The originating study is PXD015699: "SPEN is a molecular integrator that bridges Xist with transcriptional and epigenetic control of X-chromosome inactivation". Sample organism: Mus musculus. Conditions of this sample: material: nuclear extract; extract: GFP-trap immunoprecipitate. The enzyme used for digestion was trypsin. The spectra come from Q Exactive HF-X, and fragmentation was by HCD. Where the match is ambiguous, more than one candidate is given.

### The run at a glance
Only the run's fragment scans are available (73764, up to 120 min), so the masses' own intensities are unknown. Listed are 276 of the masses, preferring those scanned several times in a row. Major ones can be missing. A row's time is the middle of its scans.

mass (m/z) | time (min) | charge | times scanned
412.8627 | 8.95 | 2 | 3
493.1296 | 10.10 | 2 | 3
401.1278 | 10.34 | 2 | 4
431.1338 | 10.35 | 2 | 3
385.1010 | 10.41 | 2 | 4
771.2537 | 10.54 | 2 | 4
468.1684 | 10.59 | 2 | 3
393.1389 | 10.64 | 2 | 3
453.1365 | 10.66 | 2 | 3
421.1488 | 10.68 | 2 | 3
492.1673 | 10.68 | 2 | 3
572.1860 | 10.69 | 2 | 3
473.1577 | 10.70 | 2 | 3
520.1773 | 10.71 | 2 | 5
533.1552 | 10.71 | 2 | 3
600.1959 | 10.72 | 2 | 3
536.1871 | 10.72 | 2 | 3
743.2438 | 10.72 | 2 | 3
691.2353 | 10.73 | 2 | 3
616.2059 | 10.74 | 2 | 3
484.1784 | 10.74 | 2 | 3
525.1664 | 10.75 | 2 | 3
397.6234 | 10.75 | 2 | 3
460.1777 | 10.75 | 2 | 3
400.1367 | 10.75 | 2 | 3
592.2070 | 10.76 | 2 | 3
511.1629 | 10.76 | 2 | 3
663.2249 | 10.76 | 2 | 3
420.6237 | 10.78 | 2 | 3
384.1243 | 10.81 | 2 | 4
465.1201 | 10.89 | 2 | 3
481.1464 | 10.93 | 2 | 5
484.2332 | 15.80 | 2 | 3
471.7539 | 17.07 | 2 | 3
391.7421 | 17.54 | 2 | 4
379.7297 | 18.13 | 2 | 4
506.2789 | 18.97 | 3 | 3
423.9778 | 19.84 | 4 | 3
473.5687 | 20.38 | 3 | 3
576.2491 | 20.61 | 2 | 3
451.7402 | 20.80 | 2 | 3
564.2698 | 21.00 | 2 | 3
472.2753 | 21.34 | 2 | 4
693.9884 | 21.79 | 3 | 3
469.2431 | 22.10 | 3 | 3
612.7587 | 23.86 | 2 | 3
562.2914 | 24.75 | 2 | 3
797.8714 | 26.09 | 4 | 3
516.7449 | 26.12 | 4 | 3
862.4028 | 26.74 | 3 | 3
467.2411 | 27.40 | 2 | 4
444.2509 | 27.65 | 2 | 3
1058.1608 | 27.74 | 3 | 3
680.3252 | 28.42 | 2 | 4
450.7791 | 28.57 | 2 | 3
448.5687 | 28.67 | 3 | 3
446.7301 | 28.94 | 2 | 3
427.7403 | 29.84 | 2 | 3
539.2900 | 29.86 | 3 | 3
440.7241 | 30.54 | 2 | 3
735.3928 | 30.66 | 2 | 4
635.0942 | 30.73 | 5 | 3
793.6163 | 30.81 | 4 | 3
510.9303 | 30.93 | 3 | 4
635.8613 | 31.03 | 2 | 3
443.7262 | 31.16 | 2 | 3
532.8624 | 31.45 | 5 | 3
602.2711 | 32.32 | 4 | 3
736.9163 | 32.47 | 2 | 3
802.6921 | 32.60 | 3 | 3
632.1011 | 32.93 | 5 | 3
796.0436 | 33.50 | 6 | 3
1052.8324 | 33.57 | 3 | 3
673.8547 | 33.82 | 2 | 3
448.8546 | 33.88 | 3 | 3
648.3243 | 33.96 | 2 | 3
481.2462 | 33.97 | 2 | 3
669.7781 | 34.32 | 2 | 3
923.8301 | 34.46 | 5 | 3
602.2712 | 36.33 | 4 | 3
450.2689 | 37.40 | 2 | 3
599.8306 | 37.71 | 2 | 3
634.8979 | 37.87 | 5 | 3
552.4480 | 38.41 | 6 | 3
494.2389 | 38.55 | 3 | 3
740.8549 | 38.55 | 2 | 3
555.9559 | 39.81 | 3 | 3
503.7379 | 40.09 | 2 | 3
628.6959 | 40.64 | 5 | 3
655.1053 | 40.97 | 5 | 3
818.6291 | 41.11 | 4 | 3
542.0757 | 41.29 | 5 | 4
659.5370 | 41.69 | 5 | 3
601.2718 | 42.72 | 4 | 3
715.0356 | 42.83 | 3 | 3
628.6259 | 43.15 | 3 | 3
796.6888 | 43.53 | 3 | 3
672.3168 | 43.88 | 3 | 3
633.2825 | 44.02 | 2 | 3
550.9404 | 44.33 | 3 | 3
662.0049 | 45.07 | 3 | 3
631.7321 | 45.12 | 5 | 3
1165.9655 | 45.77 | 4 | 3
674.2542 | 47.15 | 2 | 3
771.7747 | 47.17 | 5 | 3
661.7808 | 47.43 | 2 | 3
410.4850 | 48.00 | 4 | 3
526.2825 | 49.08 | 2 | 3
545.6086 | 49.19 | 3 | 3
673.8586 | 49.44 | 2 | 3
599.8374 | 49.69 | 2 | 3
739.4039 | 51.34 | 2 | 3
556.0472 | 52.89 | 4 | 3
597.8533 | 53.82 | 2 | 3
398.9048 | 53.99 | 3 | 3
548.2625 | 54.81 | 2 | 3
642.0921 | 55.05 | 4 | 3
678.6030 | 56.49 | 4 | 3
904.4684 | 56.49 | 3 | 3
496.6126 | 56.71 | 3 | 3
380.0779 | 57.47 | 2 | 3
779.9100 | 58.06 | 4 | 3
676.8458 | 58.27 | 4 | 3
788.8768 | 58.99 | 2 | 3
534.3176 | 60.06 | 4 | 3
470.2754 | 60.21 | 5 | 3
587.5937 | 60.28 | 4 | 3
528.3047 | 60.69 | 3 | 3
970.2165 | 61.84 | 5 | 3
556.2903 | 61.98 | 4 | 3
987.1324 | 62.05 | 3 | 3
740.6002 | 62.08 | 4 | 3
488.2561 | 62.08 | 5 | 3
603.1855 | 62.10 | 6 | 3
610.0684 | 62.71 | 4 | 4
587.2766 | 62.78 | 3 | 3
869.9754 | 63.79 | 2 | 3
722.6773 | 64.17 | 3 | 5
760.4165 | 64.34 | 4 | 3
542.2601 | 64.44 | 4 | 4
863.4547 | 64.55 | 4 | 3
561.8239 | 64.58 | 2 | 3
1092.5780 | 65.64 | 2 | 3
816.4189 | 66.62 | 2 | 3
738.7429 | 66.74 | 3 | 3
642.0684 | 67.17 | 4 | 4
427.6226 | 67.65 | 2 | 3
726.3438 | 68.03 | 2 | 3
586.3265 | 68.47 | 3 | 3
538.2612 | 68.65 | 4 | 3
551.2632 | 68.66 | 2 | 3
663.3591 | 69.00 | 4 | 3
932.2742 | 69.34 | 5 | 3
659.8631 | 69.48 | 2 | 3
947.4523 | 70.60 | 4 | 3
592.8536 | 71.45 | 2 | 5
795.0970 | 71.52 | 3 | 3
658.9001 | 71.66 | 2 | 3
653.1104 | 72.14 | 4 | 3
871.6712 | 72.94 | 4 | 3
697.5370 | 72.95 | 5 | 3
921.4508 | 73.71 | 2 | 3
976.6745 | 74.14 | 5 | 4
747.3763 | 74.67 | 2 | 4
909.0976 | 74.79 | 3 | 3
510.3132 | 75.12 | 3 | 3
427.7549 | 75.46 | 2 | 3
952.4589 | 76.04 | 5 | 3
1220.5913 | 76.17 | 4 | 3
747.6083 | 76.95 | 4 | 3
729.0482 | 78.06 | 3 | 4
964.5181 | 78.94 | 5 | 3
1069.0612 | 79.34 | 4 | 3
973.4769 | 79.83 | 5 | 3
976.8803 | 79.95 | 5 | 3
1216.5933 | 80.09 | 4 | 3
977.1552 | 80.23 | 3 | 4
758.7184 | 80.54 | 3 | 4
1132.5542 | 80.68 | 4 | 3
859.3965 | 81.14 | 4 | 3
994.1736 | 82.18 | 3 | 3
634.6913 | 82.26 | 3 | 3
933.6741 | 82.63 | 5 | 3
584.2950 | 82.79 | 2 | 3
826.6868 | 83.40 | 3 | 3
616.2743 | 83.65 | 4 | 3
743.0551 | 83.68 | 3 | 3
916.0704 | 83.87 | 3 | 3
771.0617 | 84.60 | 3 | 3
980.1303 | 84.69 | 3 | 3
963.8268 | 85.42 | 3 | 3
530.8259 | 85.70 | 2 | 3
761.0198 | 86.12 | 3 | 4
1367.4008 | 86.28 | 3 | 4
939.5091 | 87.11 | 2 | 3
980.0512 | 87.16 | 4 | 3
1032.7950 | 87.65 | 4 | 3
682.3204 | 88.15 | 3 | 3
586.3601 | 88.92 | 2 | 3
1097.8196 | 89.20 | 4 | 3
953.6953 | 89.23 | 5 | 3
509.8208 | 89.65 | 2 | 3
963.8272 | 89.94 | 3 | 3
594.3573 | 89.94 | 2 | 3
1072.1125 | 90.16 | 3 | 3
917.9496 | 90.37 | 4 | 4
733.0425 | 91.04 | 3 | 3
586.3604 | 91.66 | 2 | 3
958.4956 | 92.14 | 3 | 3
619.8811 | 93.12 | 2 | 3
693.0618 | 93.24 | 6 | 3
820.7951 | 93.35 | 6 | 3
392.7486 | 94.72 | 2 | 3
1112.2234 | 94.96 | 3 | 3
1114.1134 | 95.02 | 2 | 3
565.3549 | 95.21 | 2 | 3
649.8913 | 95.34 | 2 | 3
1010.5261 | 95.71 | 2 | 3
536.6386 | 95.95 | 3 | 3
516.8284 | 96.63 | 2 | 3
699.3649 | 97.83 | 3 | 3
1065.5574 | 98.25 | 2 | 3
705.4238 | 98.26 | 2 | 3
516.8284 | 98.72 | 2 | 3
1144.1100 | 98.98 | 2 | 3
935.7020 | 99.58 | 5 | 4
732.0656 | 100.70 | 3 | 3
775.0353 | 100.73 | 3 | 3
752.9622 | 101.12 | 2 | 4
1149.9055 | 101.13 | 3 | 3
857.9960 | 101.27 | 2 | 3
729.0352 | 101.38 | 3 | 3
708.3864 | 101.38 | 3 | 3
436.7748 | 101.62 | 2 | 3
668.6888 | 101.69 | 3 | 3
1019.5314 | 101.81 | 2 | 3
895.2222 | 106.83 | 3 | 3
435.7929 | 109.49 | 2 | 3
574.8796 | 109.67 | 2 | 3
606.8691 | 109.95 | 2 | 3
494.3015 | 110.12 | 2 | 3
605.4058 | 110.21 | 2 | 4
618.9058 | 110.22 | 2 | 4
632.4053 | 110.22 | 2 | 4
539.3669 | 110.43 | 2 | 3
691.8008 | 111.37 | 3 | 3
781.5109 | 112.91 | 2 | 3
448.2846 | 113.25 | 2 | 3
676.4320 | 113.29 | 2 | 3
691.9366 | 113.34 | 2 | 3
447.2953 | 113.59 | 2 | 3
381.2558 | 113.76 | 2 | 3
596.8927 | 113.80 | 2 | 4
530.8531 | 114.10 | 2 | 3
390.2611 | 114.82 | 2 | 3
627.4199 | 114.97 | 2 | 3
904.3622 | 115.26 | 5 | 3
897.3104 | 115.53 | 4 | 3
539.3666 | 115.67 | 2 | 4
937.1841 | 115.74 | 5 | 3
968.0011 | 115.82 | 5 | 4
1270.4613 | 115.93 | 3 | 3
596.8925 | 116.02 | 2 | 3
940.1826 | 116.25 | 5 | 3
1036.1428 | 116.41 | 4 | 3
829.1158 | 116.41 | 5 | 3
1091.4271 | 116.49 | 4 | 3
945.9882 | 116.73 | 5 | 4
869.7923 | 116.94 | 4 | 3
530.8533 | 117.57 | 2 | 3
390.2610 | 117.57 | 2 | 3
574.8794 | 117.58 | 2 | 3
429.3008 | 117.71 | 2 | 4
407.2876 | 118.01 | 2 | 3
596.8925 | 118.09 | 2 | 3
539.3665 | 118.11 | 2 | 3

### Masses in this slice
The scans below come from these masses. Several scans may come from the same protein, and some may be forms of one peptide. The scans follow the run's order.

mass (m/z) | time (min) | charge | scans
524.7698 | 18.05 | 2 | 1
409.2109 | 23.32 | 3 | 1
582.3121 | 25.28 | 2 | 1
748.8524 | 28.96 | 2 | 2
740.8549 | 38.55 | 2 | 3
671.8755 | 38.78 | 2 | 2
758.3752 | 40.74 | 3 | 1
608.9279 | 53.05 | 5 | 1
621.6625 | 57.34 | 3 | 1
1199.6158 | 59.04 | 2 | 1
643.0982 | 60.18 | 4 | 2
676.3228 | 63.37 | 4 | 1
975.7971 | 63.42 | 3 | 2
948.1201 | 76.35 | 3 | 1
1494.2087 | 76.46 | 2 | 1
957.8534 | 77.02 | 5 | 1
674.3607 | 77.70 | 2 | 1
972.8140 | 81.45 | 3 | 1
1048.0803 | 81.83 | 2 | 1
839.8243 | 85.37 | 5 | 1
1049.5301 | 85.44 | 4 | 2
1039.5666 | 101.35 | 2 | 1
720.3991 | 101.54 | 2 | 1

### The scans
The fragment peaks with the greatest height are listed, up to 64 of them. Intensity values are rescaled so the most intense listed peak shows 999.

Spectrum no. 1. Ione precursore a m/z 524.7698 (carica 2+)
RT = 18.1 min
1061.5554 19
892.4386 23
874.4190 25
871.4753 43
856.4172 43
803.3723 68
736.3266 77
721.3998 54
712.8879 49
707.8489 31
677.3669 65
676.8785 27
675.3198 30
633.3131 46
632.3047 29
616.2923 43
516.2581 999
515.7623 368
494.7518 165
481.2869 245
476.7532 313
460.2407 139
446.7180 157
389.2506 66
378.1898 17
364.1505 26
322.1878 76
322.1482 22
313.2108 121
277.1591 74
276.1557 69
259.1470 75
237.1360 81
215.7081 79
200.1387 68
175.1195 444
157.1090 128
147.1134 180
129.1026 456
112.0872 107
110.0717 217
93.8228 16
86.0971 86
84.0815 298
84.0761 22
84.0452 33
Peak labels:
ion	m/z
y1 +R	175.1195
y3 +LT	389.2506
y5 +DE	633.3131
y6 +C	736.3266
y7 +R	892.4386
y7^2	446.7180
b2 +RR	313.2108
b7	874.4190
y1-H2O	157.1090
y5-NH3	616.2923
b6-H2O^2	378.1898
b7-H2O	856.4172
precursor-H2O^2	515.7623
precursor-NH3^2	516.2581
imm. E-H2O	84.0452
imm. L/I	86.0971
imm. R-NH3	112.0872
Putative peptide: RRCDELTR
Assignment confidence: 0.99
Source protein: Probable ATP-dependent RNA helicase DDX5 (Ddx5, Q61656)

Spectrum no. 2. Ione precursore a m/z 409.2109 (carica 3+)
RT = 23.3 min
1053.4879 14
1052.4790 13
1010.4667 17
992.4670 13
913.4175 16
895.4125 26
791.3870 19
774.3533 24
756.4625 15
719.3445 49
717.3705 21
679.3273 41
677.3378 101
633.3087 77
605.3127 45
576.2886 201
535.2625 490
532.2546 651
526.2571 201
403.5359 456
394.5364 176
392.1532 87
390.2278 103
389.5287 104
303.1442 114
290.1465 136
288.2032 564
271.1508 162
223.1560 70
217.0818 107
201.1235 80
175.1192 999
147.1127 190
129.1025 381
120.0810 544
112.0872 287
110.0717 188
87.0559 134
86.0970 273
Peak labels:
ion	m/z
y1 +R	175.1192
y2 +D	290.1465
y9^2	535.2625
b3 +RGG	271.1508
b6 +FNT	633.3087
b9^2 +FRD	526.2571
y4-NH3	576.2886
y5-NH3	677.3378
y6-NH3	791.3870
y9-NH3	1052.4790
a6	605.3127
precursor-NH3^3	403.5359
imm. N	87.0559
imm. R-NH3	112.0872
imm. F	120.0810
y9-NH3 13C	1053.4879
Putative peptide: RGGFNTFRDR
Assignment confidence: 0.99
Source protein: Probable ATP-dependent RNA helicase DDX5 (Ddx5, Q61656)

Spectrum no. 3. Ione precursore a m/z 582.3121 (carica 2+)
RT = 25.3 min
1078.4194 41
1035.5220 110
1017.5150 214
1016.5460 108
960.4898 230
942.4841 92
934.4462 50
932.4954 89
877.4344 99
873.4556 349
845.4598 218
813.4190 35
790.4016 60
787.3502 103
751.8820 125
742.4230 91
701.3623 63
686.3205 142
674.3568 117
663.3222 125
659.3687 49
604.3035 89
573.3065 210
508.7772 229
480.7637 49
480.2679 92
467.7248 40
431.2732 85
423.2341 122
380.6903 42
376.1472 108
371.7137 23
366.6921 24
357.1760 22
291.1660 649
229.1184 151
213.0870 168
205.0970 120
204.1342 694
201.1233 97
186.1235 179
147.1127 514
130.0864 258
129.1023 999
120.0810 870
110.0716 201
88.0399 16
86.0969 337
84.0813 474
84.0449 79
Peak labels:
ion	m/z
y1 +K	147.1127
y2 +G	204.1342
y3 +S	291.1660
y7	659.3687
y10^2 +GSR	480.2679
y11 +G	1016.5460
y11^2	508.7772
b2 +FG	205.0970
b7	663.3222
b8^2 +P	380.6903
b9 +L	873.4556
b10 +S	960.4898
b11 +G	1017.5150
y1-H2O	129.1023
y1-NH3	130.0864
y2-H2O	186.1235
b10-H2O	942.4841
a9	845.4598
a10	932.4954
precursor-H2O^2	573.3065
int LS	201.1233
imm. K-NH3	84.0813
imm. L/I	86.0969
imm. F	120.0810
Putative peptide: FGGSRTGPLSGK
Assignment confidence: 0.99
Source protein: Probable ATP-dependent RNA helicase DDX5 (Ddx5, Q61656)

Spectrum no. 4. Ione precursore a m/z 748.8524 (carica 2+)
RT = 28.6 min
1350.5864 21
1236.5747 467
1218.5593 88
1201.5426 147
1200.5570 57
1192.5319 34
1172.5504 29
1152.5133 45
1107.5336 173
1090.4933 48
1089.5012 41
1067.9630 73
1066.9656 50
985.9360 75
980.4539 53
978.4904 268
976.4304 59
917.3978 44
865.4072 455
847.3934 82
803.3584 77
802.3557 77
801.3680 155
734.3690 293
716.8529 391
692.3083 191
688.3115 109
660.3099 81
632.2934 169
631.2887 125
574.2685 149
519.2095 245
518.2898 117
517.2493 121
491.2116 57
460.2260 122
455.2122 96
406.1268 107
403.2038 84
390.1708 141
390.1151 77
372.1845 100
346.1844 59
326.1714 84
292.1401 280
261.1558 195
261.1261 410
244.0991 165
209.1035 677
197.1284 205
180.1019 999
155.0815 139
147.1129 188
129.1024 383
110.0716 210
Peak labels:
ion	m/z
y1 +K	147.1129
y2 +N	261.1558
y4 +KE	518.2898
y6 +SE	734.3690
y7 +M	865.4072
y8 +I	978.4904
y9 +E	1107.5336
y10 +E	1236.5747
y11^2 +M(ox)	692.3083
b2 +LM(ox)	261.1261
b3 +E	390.1708
b4 +E	519.2095
b5 +I	632.2934
b11	1350.5864
y1-H2O	129.1024
y3-H2O	372.1845
y7-H2O	847.3934
y11-CH4SO^2	660.3099
b2-CH4SO	197.1284
b3-CH4SO	326.1714
b4-CH4SO	455.2122
b9-H2O	1089.5012
b10-CH4SO	1172.5504
precursor-CH4SO^2	716.8529
int M(ox)EE	406.1268
Putative peptide: LM(ox)EEIMSEKENK
Assignment confidence: 0.99
Source protein: Probable ATP-dependent RNA helicase DDX5 (Ddx5, Q61656)

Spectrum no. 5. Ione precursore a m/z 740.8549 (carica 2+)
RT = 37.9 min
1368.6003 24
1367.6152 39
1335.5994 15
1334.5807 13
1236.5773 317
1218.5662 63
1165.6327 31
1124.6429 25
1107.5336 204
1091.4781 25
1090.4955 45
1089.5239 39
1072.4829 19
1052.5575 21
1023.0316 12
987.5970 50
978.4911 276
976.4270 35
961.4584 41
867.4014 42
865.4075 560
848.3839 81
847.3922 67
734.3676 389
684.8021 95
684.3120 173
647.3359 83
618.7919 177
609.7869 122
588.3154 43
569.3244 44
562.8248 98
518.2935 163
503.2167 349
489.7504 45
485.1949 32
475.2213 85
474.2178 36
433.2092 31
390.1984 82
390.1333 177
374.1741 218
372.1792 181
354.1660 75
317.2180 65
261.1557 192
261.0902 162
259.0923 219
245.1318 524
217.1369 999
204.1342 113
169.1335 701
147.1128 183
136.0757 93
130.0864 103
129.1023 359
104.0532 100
Relative to scan 4, the neutral mass is about 15.99 Da lighter. The peaks in common include scan 4's y1, y2, y4, y6, y7, y8, y9 and y10. Moved by the same mass, divided by the ion's charge: scan 4's b2 to 245.1318, b3 to 374.1741, b4 to 503.2167, y11^2 to 684.3120.
Peak labels:
ion	m/z
y1 +K	147.1128
y2 +N	261.1557
y3 +E	390.1984
y4 +K	518.2935
y5 +E	647.3359
y6 +S	734.3676
y7 +M	865.4075
y7^2	433.2092
y8 +I	978.4911
y8^2	489.7504
y9 +E	1107.5336
y10 +E	1236.5773
y10^2	618.7919
y11 +M	1367.6152
y11^2	684.3120
b2 +LM	245.1318
b3 +E	374.1741
b4 +E	503.2167
y1-H2O	129.1023
y1-NH3	130.0864
y7-H2O	847.3922
y7-NH3	848.3839
y8-NH3	961.4584
y9-H2O	1089.5239
y10-H2O	1218.5662
y10-H2O^2	609.7869
a2	217.1369
a4	475.2213
int EE	259.0923
int ME	261.0902
int EEI-H2O	354.1660
int EEI	372.1792
int MEE	390.1333
int SEKE	474.2178
imm. M	104.0532
Putative peptide: LMEEIMSEKENK
Assignment confidence: 0.99
Source protein: Probable ATP-dependent RNA helicase DDX5 (Ddx5, Q61656)
Probable second peptide in the scan: LLMHGKEVGSIIGK, 2+, precursor 741.43. Ions: y2 204.1342, y3 317.2180, b10 1052.5575, y11 1124.6429, b11 1165.6327

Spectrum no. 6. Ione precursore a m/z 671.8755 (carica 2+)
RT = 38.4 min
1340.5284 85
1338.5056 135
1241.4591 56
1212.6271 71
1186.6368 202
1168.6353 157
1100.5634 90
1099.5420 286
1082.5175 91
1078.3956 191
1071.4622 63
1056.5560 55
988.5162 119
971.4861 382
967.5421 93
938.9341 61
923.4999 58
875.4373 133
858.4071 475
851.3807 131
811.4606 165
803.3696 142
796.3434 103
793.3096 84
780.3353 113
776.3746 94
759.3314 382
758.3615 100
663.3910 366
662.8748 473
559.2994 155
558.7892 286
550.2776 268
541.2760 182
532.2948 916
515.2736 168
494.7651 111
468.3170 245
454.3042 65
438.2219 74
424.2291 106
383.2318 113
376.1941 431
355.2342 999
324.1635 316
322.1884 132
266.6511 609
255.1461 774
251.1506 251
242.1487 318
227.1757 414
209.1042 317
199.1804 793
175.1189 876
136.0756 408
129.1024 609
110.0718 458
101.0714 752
Peak labels:
ion	m/z
y1 +R	175.1189
y4 +GSG	376.1941
y5 +R	532.2948
y6^2 +D	324.1635
y7 +E	776.3746
y8 +V	875.4373
y8^2	438.2219
y9 +L	988.5162
y9^2	494.7651
y10^2 +Q	558.7892
b2 +LL	227.1757
b3 +Q	355.2342
b4 +L	468.3170
b7 +VED	811.4606
b8 +R	967.5421
b11 +GSG	1168.6353
y5-NH3	515.2736
y7-H2O	758.3615
y7-NH3	759.3314
y8-NH3	858.4071
y9-NH3	971.4861
y10-NH3	1099.5420
y10-NH3^2	550.2776
y11-NH3	1212.6271
a2	199.1804
precursor-H2O^2	662.8748
int LQ	242.1487
int LQLV	454.3042
imm. Q	101.0714
Putative peptide: LLQLVEDRGSGR
Assignment confidence: 0.99
Source protein: Probable ATP-dependent RNA helicase DDX5 (Ddx5, Q61656)

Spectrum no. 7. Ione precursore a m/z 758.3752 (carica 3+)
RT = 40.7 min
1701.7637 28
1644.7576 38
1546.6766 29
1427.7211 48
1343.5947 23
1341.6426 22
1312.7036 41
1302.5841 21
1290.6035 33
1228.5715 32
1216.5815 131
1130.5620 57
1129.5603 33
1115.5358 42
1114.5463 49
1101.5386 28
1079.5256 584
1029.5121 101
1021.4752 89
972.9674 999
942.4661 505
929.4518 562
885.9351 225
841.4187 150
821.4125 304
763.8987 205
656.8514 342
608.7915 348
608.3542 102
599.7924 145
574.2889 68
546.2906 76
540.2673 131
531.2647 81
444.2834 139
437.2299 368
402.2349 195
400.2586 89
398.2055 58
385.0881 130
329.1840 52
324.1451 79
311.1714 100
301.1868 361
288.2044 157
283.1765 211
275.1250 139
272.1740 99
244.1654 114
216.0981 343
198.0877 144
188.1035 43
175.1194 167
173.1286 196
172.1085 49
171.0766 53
Peak labels:
ion	m/z
y2 +PK	244.1654
y3 +G	301.1868
y4 +V	400.2586
y12	1312.7036
y12^2	656.8514
y13 +D	1427.7211
y14^2 +V	763.8987
y15^2 +D	821.4125
y16^2 +E	885.9351
y17^2 +S	929.4518
y18^2 +S	972.9674
y19^2 +L	1029.5121
y21^2 +GS	1101.5386
b3 +AGS	216.0981
b4 +L	329.1840
y3-H2O	283.1765
b3-H2O	198.0877
b4-H2O	311.1714
b5-H2O	398.2055
a3	188.1035
Putative peptide: AGSLSSEDVDGSQENRIQVGPK
Assignment confidence: 0.99
Source protein: Biorientation of chromosomes in cell division protein 1-like 1 (Bod1l, E9Q6J5)

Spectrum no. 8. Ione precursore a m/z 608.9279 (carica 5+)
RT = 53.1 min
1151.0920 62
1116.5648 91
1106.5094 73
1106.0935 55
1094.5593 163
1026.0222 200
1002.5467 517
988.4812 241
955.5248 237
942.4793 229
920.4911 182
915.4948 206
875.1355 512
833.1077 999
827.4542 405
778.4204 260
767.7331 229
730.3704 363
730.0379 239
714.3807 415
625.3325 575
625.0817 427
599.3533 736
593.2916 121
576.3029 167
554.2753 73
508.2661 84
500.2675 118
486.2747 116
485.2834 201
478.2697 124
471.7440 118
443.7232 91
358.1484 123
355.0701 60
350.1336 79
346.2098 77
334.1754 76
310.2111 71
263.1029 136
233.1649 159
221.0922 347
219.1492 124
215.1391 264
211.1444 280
Peak labels:
ion	m/z
y3 +AQK	346.2098
y8	942.4793
y8^2	471.7440
y18^2	1026.0222
y19^2 +H	1094.5593
y19^3	730.0379
y20^2 +I	1151.0920
y20^3	767.7331
y22^3 +PV	833.1077
b2 +GY	221.0922
b3 +I	334.1754
int IPV	310.2111
int NITR	485.2834
y19^3 13C	730.3704
Putative peptide: GYIPIPVIHEQNITRPAAQPSFHQAQK
Assignment confidence: 0.90
Source protein: BAG family molecular chaperone regulator 3 (Bag3, Q9JLV1)

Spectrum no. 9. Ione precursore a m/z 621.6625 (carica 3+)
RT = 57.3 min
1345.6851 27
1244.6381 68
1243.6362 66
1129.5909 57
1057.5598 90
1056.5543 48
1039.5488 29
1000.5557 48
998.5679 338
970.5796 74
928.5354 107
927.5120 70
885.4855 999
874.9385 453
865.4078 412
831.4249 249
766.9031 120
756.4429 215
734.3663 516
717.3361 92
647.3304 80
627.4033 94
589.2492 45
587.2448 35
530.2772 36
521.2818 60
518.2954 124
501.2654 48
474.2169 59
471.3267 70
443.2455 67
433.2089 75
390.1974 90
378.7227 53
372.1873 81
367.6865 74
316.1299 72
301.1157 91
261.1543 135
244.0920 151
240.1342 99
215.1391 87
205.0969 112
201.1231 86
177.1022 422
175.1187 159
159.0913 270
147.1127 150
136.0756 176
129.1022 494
Compared with scan 5, the neutral mass is about 382.27 Da heavier. Recurring here: scan 5's y1, y2, y3, y4, y5, y6, y7 and y7^2. Moved by the same mass: scan 5's b2 to 627.4033 (b5 here), b3 to 756.4429 (b6 here), b4 to 885.4855 (b7 here).
Peak labels:
ion	m/z
y1 +K	147.1127
y2 +N	261.1543
y3 +E	390.1974
y4 +K	518.2954
y5 +E	647.3304
y6 +S	734.3663
y6^2	367.6865
y7 +M	865.4078
y7^2	433.2089
b5	627.4033
b6 +E	756.4429
b6^2	378.7227
b7 +E	885.4855
b7^2	443.2455
b8 +I	998.5679
b11 +MSE	1345.6851
y1-H2O	129.1022
y3-H2O	372.1873
y4-NH3	501.2654
y6-NH3	717.3361
a8	970.5796
int EN	244.0920
int SEKE	474.2169
int RLME	530.2772
Putative peptide: LIRLMEEIMSEKENK
Assignment confidence: 0.99
Source protein: Probable ATP-dependent RNA helicase DDX5 (Ddx5, Q61656)

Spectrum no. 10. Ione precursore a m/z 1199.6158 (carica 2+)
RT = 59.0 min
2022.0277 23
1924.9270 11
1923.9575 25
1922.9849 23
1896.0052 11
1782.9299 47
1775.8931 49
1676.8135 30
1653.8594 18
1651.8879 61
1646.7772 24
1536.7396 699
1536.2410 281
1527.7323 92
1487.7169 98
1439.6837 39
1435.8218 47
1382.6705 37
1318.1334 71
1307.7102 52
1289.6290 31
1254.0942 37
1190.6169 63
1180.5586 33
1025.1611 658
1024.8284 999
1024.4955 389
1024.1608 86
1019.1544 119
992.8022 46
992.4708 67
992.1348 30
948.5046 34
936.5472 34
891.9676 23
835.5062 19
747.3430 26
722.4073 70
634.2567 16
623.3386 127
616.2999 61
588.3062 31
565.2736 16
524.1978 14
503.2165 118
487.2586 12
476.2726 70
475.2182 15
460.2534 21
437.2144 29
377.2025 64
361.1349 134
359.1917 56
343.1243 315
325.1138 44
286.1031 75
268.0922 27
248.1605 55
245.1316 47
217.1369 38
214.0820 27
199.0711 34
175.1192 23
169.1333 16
Relative to scan 5, the neutral mass is about 917.52 Da heavier. Recurring here: that scan's b2 and b4. Moved by the same mass, divided by the ion's charge: scan 5's y3 to 1307.7102 (y11 here), y4 to 1435.8218 (y12 here), y6 to 1651.8879 (y14 here), y7 to 1782.9299 (y15 here), y7^2 to 891.9676 (y15^2 here).
Peak labels:
ion	m/z
y2 +TK	248.1605
y3 +E	377.2025
y4 +V	476.2726
y5 +F	623.3386
y6 +V	722.4073
y8 +TI	936.5472
y11 +ENK	1307.7102
y12 +K	1435.8218
y14 +SE	1651.8879
y15 +M	1782.9299
y15^2	891.9676
y16 +I	1896.0052
y16^2	948.5046
b2 +LM	245.1316
b4 +EE	503.2165
b5 +I	616.2999
b6 +M	747.3430
b14	1676.8135
b15 +V	1775.8931
b17 +FV	2022.0277
y3-H2O	359.1917
a2	217.1369
a4	475.2182
a5	588.3062
precursor-H2O^2	1190.6169
Putative peptide: LMEEIMSEKENKTIVFVETK
Assignment confidence: 0.99
Source protein: Probable ATP-dependent RNA helicase DDX5 (Ddx5, Q61656)

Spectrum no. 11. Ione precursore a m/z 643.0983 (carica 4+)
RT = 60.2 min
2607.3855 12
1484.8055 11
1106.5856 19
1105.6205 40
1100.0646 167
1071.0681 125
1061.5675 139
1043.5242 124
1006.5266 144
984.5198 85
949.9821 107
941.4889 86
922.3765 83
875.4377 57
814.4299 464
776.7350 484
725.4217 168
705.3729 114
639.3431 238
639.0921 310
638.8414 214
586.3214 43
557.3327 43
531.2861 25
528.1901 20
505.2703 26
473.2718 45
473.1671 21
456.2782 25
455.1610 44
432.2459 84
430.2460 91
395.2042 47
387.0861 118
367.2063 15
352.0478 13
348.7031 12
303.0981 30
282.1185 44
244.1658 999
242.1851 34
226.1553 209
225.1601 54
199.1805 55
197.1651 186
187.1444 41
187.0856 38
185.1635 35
Peak labels:
ion	m/z
y2 +PK	244.1658
y3 +W	430.2460
y4 +T	531.2861
y7 +WSA	875.4377
y17^3	705.3729
y19^3 +VD	776.7350
y20^3 +I	814.4299
b2 +KI	242.1851
b4 +VD	456.2782
b16^2	984.5198
y2-H2O	226.1553
b2-NH3	225.1601
b18-H2O^2	1061.5675
precursor-NH3^4	638.8414
precursor-NH3^4 13C	639.0921
precursor-NH3^4 13C2	639.3431
Putative peptide: KIVDQIRPDRQTLMWSATWPK
Assignment confidence: 0.90
Source protein: Probable ATP-dependent RNA helicase DDX5 (Ddx5, Q61656) (or a close relative)

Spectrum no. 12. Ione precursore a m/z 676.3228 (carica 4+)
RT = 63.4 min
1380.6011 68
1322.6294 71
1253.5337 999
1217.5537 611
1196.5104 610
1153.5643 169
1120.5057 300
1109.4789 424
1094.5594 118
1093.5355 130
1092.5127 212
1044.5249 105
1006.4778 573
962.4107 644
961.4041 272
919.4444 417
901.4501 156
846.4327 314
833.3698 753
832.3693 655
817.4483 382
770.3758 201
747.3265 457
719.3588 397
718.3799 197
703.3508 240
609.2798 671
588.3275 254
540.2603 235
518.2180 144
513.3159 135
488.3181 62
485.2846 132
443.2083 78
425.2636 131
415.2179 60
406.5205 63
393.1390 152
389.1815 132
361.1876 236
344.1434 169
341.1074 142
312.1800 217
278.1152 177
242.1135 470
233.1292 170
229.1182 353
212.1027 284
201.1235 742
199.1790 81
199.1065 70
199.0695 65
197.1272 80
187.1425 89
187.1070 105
Peak labels:
ion	m/z
y2 +HR	312.1800
y3 +I	425.2636
y4 +Y	588.3275
y5 +D	703.3508
y7 +SE	919.4444
y8 +S	1006.4778
y9 +N	1120.5057
y10 +P	1217.5537
y10^2	609.2798
y10^3	406.5205
y11 +Y	1380.6011
b2 +VE	229.1182
b3 +D	344.1434
b4 +V	443.2083
b6 +KF	718.3799
b7 +V	817.4483
a2	201.1235
a4	415.2179
int NYD	393.1390
Putative peptide: VEDVKFVINYDYPNSSEDYIHR
Assignment confidence: 0.99
Source protein: Probable ATP-dependent RNA helicase DDX5 (Ddx5, Q61656)

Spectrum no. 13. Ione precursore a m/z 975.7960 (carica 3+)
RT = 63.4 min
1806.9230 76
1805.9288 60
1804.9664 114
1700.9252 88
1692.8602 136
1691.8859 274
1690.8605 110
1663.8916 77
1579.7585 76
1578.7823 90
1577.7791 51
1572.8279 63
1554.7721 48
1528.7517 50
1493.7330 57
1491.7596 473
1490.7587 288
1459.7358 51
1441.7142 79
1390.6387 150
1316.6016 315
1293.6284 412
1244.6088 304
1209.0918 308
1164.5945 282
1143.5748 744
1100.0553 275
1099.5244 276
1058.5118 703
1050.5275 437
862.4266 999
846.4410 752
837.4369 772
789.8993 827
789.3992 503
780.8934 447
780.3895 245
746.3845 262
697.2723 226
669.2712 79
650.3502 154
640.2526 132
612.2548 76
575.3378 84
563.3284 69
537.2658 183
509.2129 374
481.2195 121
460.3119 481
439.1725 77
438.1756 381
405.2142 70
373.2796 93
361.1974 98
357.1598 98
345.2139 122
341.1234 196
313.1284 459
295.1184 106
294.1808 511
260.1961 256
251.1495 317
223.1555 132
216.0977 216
Peak labels:
ion	m/z
y2 +FK	294.1808
y4 +NE	537.2658
y5 +L	650.3502
y8 +DWV	1050.5275
y14	1806.9230
y17^2 +HGD	1058.5118
y19^2 +GI	1143.5748
y20^2 +M	1209.0918
y21^2 +A	1244.6088
y22^3 +P	862.4266
b3 +D(-h2o)GW	341.1234
b4 +P	438.1756
b5 +A	509.2129
b6 +M	640.2526
b7 +G	697.2723
b23^2	1316.6016
y3-H2O	405.2142
a3	313.1284
a5	481.2195
a6	612.2548
int PAMG	357.1598
Putative peptide: D(-h2o)GWPAMGIHGDKSQQERDWVLNEFK
Assignment confidence: 0.40
Source protein: Probable ATP-dependent RNA helicase DDX5 (Ddx5, Q61656), if the peptide is right

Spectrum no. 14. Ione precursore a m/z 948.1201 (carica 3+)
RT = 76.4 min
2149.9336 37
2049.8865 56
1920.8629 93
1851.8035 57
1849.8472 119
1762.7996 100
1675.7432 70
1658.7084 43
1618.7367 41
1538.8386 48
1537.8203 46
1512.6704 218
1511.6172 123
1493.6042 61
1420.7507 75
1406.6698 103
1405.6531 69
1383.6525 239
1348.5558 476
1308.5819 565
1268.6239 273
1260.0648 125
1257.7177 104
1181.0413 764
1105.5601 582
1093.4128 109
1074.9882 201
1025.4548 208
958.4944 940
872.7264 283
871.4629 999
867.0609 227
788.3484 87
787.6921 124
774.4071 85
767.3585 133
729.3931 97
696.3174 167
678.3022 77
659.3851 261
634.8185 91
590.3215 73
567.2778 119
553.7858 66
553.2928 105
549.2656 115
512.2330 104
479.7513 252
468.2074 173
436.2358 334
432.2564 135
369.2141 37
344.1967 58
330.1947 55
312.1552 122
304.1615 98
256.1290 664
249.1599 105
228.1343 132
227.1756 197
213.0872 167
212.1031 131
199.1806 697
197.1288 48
Peak labels:
ion	m/z
y2 +ER	304.1615
y3 +K	432.2564
y5 +NL	659.3851
y5^2	330.1947
y6 +D	774.4071
y7 +P	871.4629
y7^2	436.2358
y8 +S	958.4944
y8^2	479.7513
y9 +F	1105.5601
y9^2	553.2928
y10 +Y	1268.6239
y10^2	634.8185
y11 +D	1383.6525
y13 +YE	1675.7432
y14 +S	1762.7996
y16 +AS	1920.8629
y17 +E	2049.8865
y17^2	1025.4548
y18^2 +V	1074.9882
y20^2 +PD	1181.0413
y22^2 +GT	1260.0648
y23^2 +P	1308.5819
y23^3	872.7264
b2 +LI	227.1756
a2	199.1806
int PD	213.0872
int NL	228.1343
int PGT	256.1290
int PDV	312.1552
int IPGT	369.2141
int PGTPD	468.2074
int PDVEA	512.2330
int PGTPDV	567.2778
Putative peptide: LIPGTPDVEASSYEDYFSPDNLKER
Assignment confidence: 0.99
Source protein: Microcephalin (Mcph1, Q7TT79)

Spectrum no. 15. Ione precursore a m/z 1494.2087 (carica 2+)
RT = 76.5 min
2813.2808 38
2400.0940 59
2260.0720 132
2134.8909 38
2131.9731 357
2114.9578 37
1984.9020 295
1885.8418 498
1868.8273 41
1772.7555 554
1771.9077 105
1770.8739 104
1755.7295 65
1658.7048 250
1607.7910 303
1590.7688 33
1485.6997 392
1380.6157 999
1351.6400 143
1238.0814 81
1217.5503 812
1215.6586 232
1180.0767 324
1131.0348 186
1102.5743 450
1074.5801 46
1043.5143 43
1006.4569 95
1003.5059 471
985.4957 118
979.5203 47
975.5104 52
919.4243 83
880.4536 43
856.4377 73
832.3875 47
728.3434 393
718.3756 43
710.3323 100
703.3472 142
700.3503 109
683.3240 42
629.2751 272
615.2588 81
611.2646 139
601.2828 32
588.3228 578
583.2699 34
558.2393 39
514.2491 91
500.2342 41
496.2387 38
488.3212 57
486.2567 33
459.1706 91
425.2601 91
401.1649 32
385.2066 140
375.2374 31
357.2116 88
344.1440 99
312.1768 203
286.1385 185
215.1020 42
Compared with scan 12, the neutral mass is about 285.14 Da heavier. Shared peaks include scan 12's y2, y3, y4, y5, y7, y8, y10 and y11. Shifted by that mass: scan 12's b2 to 514.2491 (b5 here), b3 to 629.2751 (b6 here), b4 to 728.3434 (b7 here), b6 to 1003.5059 (b9 here), b7 to 1102.5743 (b10 here).
Peak labels:
ion	m/z
y2 +HR	312.1768
y3 +I	425.2601
y4 +Y	588.3228
y5 +D	703.3472
y6 +E	832.3875
y7 +S	919.4243
y8 +S	1006.4569
y10 +PN	1217.5503
y11 +Y	1380.6157
y13 +YD	1658.7048
y14 +N	1772.7555
y15 +I	1885.8418
y16 +V	1984.9020
y17 +F	2131.9731
y18 +K	2260.0720
y19^2 +V	1180.0767
y22^2 +VED	1351.6400
b3 +GLD	286.1385
b4 +V	385.2066
b5 +E	514.2491
b6 +D	629.2751
b7 +V	728.3434
b8 +K	856.4377
b9 +F	1003.5059
b10 +V	1102.5743
b11 +I	1215.6586
b14 +NYD	1607.7910
b21	2400.0940
b24 +YIH	2813.2808
y14-NH3	1755.7295
b5-H2O	496.2387
b6-H2O	611.2646
b7-H2O	710.3323
b9-H2O	985.4957
b14-NH3	1590.7688
a4	357.2116
a5	486.2567
a6	601.2828
a7	700.3503
a9	975.5104
a10	1074.5801
precursor-NH3^2	1485.6997
int DV	215.1020
int DVE	344.1440
int VKF	375.2374
int DVED	459.1706
int KFVI	488.3212
Putative peptide: GLDVEDVKFVINYDYPNSSEDYIHR
Assignment confidence: 0.99
Source protein: Probable ATP-dependent RNA helicase DDX5 (Ddx5, Q61656)

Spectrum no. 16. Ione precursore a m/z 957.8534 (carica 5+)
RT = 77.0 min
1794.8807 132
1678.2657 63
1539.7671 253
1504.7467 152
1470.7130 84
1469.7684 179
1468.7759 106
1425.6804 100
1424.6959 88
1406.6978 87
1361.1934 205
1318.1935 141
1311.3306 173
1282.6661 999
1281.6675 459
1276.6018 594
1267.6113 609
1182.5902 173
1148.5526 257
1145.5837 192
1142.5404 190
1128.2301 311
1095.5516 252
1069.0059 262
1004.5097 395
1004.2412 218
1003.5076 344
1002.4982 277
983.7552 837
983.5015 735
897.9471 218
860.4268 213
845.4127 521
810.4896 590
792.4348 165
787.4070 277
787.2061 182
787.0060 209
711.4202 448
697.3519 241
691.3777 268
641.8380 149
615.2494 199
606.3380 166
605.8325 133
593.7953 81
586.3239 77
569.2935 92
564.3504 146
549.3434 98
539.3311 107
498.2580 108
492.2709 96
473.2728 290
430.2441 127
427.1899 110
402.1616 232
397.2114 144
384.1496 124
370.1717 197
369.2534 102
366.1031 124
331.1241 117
Peak labels: none made
Putative peptide: no peptide assigned

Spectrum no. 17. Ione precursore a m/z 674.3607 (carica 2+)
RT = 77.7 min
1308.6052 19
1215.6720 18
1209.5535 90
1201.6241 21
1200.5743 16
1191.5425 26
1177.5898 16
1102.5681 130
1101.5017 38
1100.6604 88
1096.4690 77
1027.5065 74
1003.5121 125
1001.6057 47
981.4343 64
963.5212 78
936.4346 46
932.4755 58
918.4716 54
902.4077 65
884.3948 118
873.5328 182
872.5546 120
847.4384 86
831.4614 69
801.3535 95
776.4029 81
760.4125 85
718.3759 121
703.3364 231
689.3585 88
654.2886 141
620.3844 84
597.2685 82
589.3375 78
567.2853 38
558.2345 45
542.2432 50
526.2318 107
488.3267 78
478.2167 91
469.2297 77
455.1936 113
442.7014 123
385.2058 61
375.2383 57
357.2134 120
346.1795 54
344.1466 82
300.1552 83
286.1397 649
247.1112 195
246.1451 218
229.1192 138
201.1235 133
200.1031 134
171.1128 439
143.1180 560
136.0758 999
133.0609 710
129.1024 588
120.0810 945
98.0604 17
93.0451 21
Against scan 15, the neutral mass is about 1639.70 Da lighter. Shared peaks include that scan's b3, b4, b9, b10 and b11. Moved by the same mass: that scan's y14 to 133.0609 (y1 here), y15 to 246.1451 (y2 here), y18 to 620.3844 (y5 here).
Peak labels:
ion	m/z
y1 +N	133.0609
y2 +I	246.1451
y5 +KFV	620.3844
y8 +EDV	963.5212
y10 +DV	1177.5898
b2 +GL	171.1128
b3 +D	286.1397
b4 +V	385.2058
b9	1003.5121
b10 +V	1102.5681
b11 +I	1215.6720
y2-NH3	229.1192
a2	143.1180
a4	357.2134
int DVE	344.1466
int VKF	375.2383
int KFVI	488.3267
imm. F	120.0810
Putative peptide: GLDVEDVKFVIN
Assignment confidence: 0.99
Source protein: Probable ATP-dependent RNA helicase DDX5 (Ddx5, Q61656) (or a close relative)

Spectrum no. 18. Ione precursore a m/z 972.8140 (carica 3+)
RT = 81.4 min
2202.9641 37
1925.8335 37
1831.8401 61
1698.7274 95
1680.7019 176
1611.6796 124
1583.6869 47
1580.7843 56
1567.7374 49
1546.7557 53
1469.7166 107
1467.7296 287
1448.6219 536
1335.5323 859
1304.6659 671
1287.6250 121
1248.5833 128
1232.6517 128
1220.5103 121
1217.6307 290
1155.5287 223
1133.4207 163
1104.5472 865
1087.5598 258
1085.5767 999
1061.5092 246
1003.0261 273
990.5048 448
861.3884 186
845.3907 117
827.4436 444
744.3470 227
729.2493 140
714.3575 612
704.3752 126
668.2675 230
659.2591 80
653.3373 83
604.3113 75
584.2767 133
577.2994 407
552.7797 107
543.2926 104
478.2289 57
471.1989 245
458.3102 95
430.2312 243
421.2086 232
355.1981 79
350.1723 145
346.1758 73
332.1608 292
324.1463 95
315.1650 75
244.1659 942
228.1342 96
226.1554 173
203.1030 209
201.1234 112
Peak labels:
ion	m/z
y4	458.3102
y6 +MD	704.3752
y10	1085.5767
y10^2	543.2926
y11 +F	1232.6517
y14 +EAN	1546.7557
y23^2	1304.6659
b11^2	604.3113
b16	1831.8401
Putative peptide: GHNCPKPVLNFYEANFPANVMDVIAR
Assignment confidence: 0.90
Source protein: Probable ATP-dependent RNA helicase DDX5 (Ddx5, Q61656)
Probable second peptide in the scan: TTFAWHTEDMDLYSINYLHFGEPK, 3+, precursor 972.45. Ions: b2 203.1030, y2 244.1659, b3 350.1723, b4 421.2086, y4 430.2312, y5 577.2994, y6 714.3575, b6 744.3470, y7 827.4436, b7 845.3907, y8 990.5048, y9 1104.5472, y10 1217.6307, b10 1220.5103, b11 1335.5323, b12 1448.6219, y12 1467.7296, b13 1611.6796, b16 1925.8335

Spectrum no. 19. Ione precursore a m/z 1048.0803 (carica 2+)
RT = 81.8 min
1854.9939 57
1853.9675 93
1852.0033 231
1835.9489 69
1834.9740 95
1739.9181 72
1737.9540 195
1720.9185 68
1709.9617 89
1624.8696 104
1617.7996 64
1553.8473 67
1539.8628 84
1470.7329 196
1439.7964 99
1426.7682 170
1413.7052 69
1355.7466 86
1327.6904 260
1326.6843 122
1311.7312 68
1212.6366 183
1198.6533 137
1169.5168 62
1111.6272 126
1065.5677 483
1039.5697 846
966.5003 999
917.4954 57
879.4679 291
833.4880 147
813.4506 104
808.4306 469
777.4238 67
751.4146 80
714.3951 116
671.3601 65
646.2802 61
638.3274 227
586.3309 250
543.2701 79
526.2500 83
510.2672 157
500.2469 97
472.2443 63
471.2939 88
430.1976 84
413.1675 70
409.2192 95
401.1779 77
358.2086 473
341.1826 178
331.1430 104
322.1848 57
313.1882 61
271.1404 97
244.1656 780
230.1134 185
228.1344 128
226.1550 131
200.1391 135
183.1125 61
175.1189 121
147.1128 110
Peak labels:
ion	m/z
y1 +K	147.1128
y2 +P	244.1656
y3 +N	358.2086
y4 +I	471.2939
y13	1439.7964
y15^2 +LI	833.4880
b2 +QV	228.1344
b4 +SD	430.1976
b5 +L	543.2701
b12	1311.7312
b14 +NQ	1553.8473
b14^2	777.4238
b15 +A	1624.8696
b16 +I	1737.9540
b17 +N	1852.0033
y2-H2O	226.1550
y3-NH3	341.1826
y9-H2O	966.5003
b4-NH3	413.1675
b5-NH3	526.2500
b16-NH3	1720.9185
b17-NH3	1834.9740
b17-H2O^2	917.4954
a2	200.1391
a16	1709.9617
precursor-NH3^2	1039.5697
int QAI	313.1882
Putative peptide: QVSDLISVLREANQAINPK
Assignment confidence: 0.99
Source protein: Probable ATP-dependent RNA helicase DDX5 (Ddx5, Q61656)

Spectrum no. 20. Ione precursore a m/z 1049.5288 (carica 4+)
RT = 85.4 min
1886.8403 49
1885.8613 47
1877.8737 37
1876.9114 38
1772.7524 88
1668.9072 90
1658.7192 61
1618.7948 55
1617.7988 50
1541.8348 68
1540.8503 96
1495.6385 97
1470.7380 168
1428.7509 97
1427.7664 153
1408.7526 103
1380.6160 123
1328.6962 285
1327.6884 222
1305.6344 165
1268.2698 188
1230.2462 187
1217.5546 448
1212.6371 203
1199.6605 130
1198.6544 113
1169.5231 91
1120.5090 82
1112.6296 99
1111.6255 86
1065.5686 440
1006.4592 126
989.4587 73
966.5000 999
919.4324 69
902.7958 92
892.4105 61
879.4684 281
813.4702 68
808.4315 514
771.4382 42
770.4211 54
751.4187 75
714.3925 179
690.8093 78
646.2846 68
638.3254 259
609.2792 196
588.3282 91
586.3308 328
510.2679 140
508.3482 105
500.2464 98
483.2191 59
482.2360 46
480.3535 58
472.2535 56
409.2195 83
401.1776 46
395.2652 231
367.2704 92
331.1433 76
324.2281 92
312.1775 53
Against scan 15, the neutral mass is about 1207.68 Da heavier. The peaks in common include that scan's y4, y7, y8, y10, y11, y13, y14 and y15.
Peak labels:
ion	m/z
y2 +HR	312.1775
y4 +YI	588.3282
y7 +SED	919.4324
y8 +S	1006.4592
y9 +N	1120.5090
y10 +P	1217.5546
y10^2	609.2792
y11 +Y	1380.6160
y11^2	690.8093
y12 +D	1495.6385
y13 +Y	1658.7192
y14 +N	1772.7524
y15 +I	1885.8613
b4	395.2652
b5 +I	508.3482
b34-H2O^2	1876.9114
a4	367.2704
a5	480.3535
int PIL	324.2281
Putative peptide: APILIATDVASRGLDVEDVKFVINYDYPNSSEDYIHR
Assignment confidence: 0.90
Source protein: Probable ATP-dependent RNA helicase DDX5 (Ddx5, Q61656)

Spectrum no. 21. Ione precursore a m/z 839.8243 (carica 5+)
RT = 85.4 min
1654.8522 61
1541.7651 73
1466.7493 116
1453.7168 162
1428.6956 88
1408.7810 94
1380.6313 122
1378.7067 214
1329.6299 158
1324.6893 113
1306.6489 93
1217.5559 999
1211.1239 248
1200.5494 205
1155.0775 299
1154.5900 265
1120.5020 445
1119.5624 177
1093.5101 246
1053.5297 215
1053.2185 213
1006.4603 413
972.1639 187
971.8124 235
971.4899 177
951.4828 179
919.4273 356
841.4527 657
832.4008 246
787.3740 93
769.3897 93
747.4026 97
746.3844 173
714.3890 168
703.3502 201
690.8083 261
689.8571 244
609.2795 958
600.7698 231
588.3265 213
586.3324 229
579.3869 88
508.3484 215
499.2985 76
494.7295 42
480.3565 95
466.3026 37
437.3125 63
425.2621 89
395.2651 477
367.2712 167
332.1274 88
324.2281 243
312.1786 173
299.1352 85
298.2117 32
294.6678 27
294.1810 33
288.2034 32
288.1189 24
Same neutral mass as scan 20, at another charge and at about the same time. Recurring here: scan 20's y4, y7, y8, y9, y10, y10^2, y11 and y11^2.
Peak labels:
ion	m/z
y2 +HR	312.1786
y3 +I	425.2621
y4 +Y	588.3265
y4^2	294.6678
y5 +D	703.3502
y6 +E	832.4008
y7 +S	919.4273
y8 +S	1006.4603
y9 +N	1120.5020
y10 +P	1217.5559
y10^2	609.2795
y11 +Y	1380.6313
y11^2	690.8083
b4	395.2651
b5 +I	508.3484
b6 +A	579.3869
y8-H2O^2	494.7295
y10-NH3^2	600.7698
a4	367.2712
a5	480.3565
int ATD	288.1189
int LIA	298.2117
int PNS	299.1352
int PIL	324.2281
int PILI	437.3125
Putative peptide: APILIATDVASRGLDVEDVKFVINYDYPNSSEDYIHR
Assignment confidence: 0.90
Source protein: Probable ATP-dependent RNA helicase DDX5 (Ddx5, Q61656)

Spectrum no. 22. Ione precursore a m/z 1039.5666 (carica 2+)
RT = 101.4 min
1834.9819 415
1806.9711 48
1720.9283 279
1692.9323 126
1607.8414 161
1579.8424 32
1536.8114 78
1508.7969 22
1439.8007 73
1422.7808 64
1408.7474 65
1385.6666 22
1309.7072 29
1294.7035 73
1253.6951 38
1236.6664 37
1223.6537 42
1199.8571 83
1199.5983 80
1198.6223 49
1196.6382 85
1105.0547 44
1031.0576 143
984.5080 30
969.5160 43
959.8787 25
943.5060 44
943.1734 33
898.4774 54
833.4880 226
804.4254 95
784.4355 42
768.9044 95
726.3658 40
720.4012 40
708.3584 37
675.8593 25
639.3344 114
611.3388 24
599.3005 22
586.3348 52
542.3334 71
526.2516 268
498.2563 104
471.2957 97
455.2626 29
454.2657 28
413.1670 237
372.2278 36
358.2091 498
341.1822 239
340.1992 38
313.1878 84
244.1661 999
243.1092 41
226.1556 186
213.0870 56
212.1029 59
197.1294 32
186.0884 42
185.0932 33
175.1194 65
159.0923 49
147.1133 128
Against scan 19, the neutral mass is about 17.03 Da lighter. The peaks in common include scan 19's y1, y2, y3, y4, y13 and y15^2. Moved by the same mass, divided by the ion's charge: that scan's b4 to 413.1670, b5 to 526.2516, b12 to 1294.7035, b14 to 1536.8114, b14^2 to 768.9044.
Peak labels:
ion	m/z
y1 +K	147.1133
y2 +P	244.1661
y3 +N	358.2091
y4 +I	471.2957
y5 +A	542.3334
y7 +NQ	784.4355
y9 +EA	984.5080
y11 +LR	1253.6951
y13 +SV	1439.8007
y13^2	720.4012
y15^2 +LI	833.4880
b4	413.1670
b5 +L	526.2516
b6 +I	639.3344
b7 +S	726.3658
b11	1223.6537
b12 +A	1294.7035
b13 +N	1408.7474
b14 +Q	1536.8114
b14^2	768.9044
b15 +A	1607.8414
b15^2	804.4254
b16 +I	1720.9283
b17 +N	1834.9819
y2-H2O	226.1556
y3-H2O	340.1992
y3-NH3	341.1822
y4-NH3	454.2657
y11-NH3	1236.6664
y13-NH3	1422.7808
b7-H2O	708.3584
a5	498.2563
a6	611.3388
a15	1579.8424
a16	1692.9323
a17	1806.9711
precursor-NH3^2	1031.0576
int AN	186.0884
int NP	212.1029
int NQ	243.1092
int QAI	313.1878
Putative peptide: (pyro)-QVSDLISVLREANQAINPK
Assignment confidence: 0.99
Source protein: Probable ATP-dependent RNA helicase DDX5 (Ddx5, Q61656)

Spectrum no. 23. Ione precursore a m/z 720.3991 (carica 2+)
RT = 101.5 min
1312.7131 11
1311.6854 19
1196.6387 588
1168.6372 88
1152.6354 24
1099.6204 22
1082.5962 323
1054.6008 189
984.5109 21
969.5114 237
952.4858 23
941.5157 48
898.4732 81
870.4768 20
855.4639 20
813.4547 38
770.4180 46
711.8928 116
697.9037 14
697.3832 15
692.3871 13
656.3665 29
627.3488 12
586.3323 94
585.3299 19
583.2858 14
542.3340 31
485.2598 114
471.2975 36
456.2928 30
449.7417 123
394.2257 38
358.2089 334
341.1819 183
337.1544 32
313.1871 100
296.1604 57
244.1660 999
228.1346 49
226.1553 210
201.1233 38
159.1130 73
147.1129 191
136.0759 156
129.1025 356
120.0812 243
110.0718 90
Compared with scan 19, the neutral mass is about 655.36 Da lighter. The peaks in common include scan 19's y1, y2, y3 and y4. Shifted by that mass, divided by the ion's charge: that scan's b12 to 656.3665 (b6 here), b14 to 898.4732 (b8 here), b14^2 to 449.7417 (b8^2 here), b15 to 969.5114 (b9 here), b16 to 1082.5962 (b10 here).
Peak labels:
ion	m/z
y1 +K	147.1129
y2 +P	244.1660
y3 +N	358.2089
y4 +I	471.2975
y5 +A	542.3340
y8 +ANQ	855.4639
y9 +E	984.5109
y11^2 +LR	627.3488
b4	456.2928
b5 +E	585.3299
b6 +A	656.3665
b7 +N	770.4180
b8 +Q	898.4732
b8^2	449.7417
b9 +A	969.5114
b9^2	485.2598
b10 +I	1082.5962
b11 +N	1196.6387
y1-H2O	129.1025
y2-H2O	226.1553
y3-NH3	341.1819
b9-NH3	952.4858
a2	159.1130
a8	870.4768
a9	941.5157
a10	1054.6008
a11	1168.6372
precursor-NH3^2	711.8928
int IN	228.1346
int QAI	313.1871
Putative peptide: SVLREANQAINPK
Assignment confidence: 0.99
Source protein: Probable ATP-dependent RNA helicase DDX5 (Ddx5, Q61656)

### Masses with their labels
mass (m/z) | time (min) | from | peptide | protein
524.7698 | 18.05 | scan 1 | RRCDELTR | Ddx5
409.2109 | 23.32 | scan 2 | RGGFNTFRDR | Ddx5
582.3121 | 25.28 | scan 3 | FGGSRTGPLSGK | Ddx5
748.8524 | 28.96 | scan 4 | LM(ox)EEIMSEKENK | Ddx5
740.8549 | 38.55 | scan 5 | LMEEIMSEKENK | Ddx5
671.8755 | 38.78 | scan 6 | LLQLVEDRGSGR | Ddx5
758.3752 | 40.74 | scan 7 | AGSLSSEDVDGSQENRIQVGPK | Bod1l
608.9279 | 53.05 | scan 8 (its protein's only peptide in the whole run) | GYIPIPVIHEQNITRPAAQPSFHQAQK | Bag3 (rests on one peptide)
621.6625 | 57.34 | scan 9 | LIRLMEEIMSEKENK | Ddx5
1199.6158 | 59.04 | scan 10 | LMEEIMSEKENKTIVFVETK | Ddx5
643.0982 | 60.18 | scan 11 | KIVDQIRPDRQTLMWSATWPK | Ddx5 (or a close relative)
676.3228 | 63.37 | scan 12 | VEDVKFVINYDYPNSSEDYIHR | Ddx5
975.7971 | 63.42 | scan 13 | D(-h2o)GWPAMGIHGDKSQQERDWVLNEFK (only a guess) | Ddx5, if the peptide is right
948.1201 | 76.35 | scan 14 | LIPGTPDVEASSYEDYFSPDNLKER | Mcph1
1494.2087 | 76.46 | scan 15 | GLDVEDVKFVINYDYPNSSEDYIHR | Ddx5
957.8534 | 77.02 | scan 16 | no label | -
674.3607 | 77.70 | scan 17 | GLDVEDVKFVIN | Ddx5 (or a close relative)
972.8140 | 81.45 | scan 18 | GHNCPKPVLNFYEANFPANVMDVIAR | Ddx5
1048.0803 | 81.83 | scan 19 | QVSDLISVLREANQAINPK | Ddx5
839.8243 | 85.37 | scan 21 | APILIATDVASRGLDVEDVKFVINYDYPNSSEDYIHR | Ddx5
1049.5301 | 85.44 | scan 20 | APILIATDVASRGLDVEDVKFVINYDYPNSSEDYIHR | Ddx5
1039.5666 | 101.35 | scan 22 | (pyro)-QVSDLISVLREANQAINPK | Ddx5
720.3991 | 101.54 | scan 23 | SVLREANQAINPK | Ddx5

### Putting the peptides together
- Scans 1, 2, 3, 4, 5, 6, 9, 10, 11, 12, 15, 17, 18, 19, 20, 21, 22 and 23: 15 peptides of Probable ATP-dependent RNA helicase DDX5 (Ddx5, Q61656). These scans cover residues 21-32, 86-111, 264-284, 329-359, 392-428, 452-482 and 502-511 of its 614 residues. 2 of the peptides could also come from a close relative. Scan 13 may belong here too.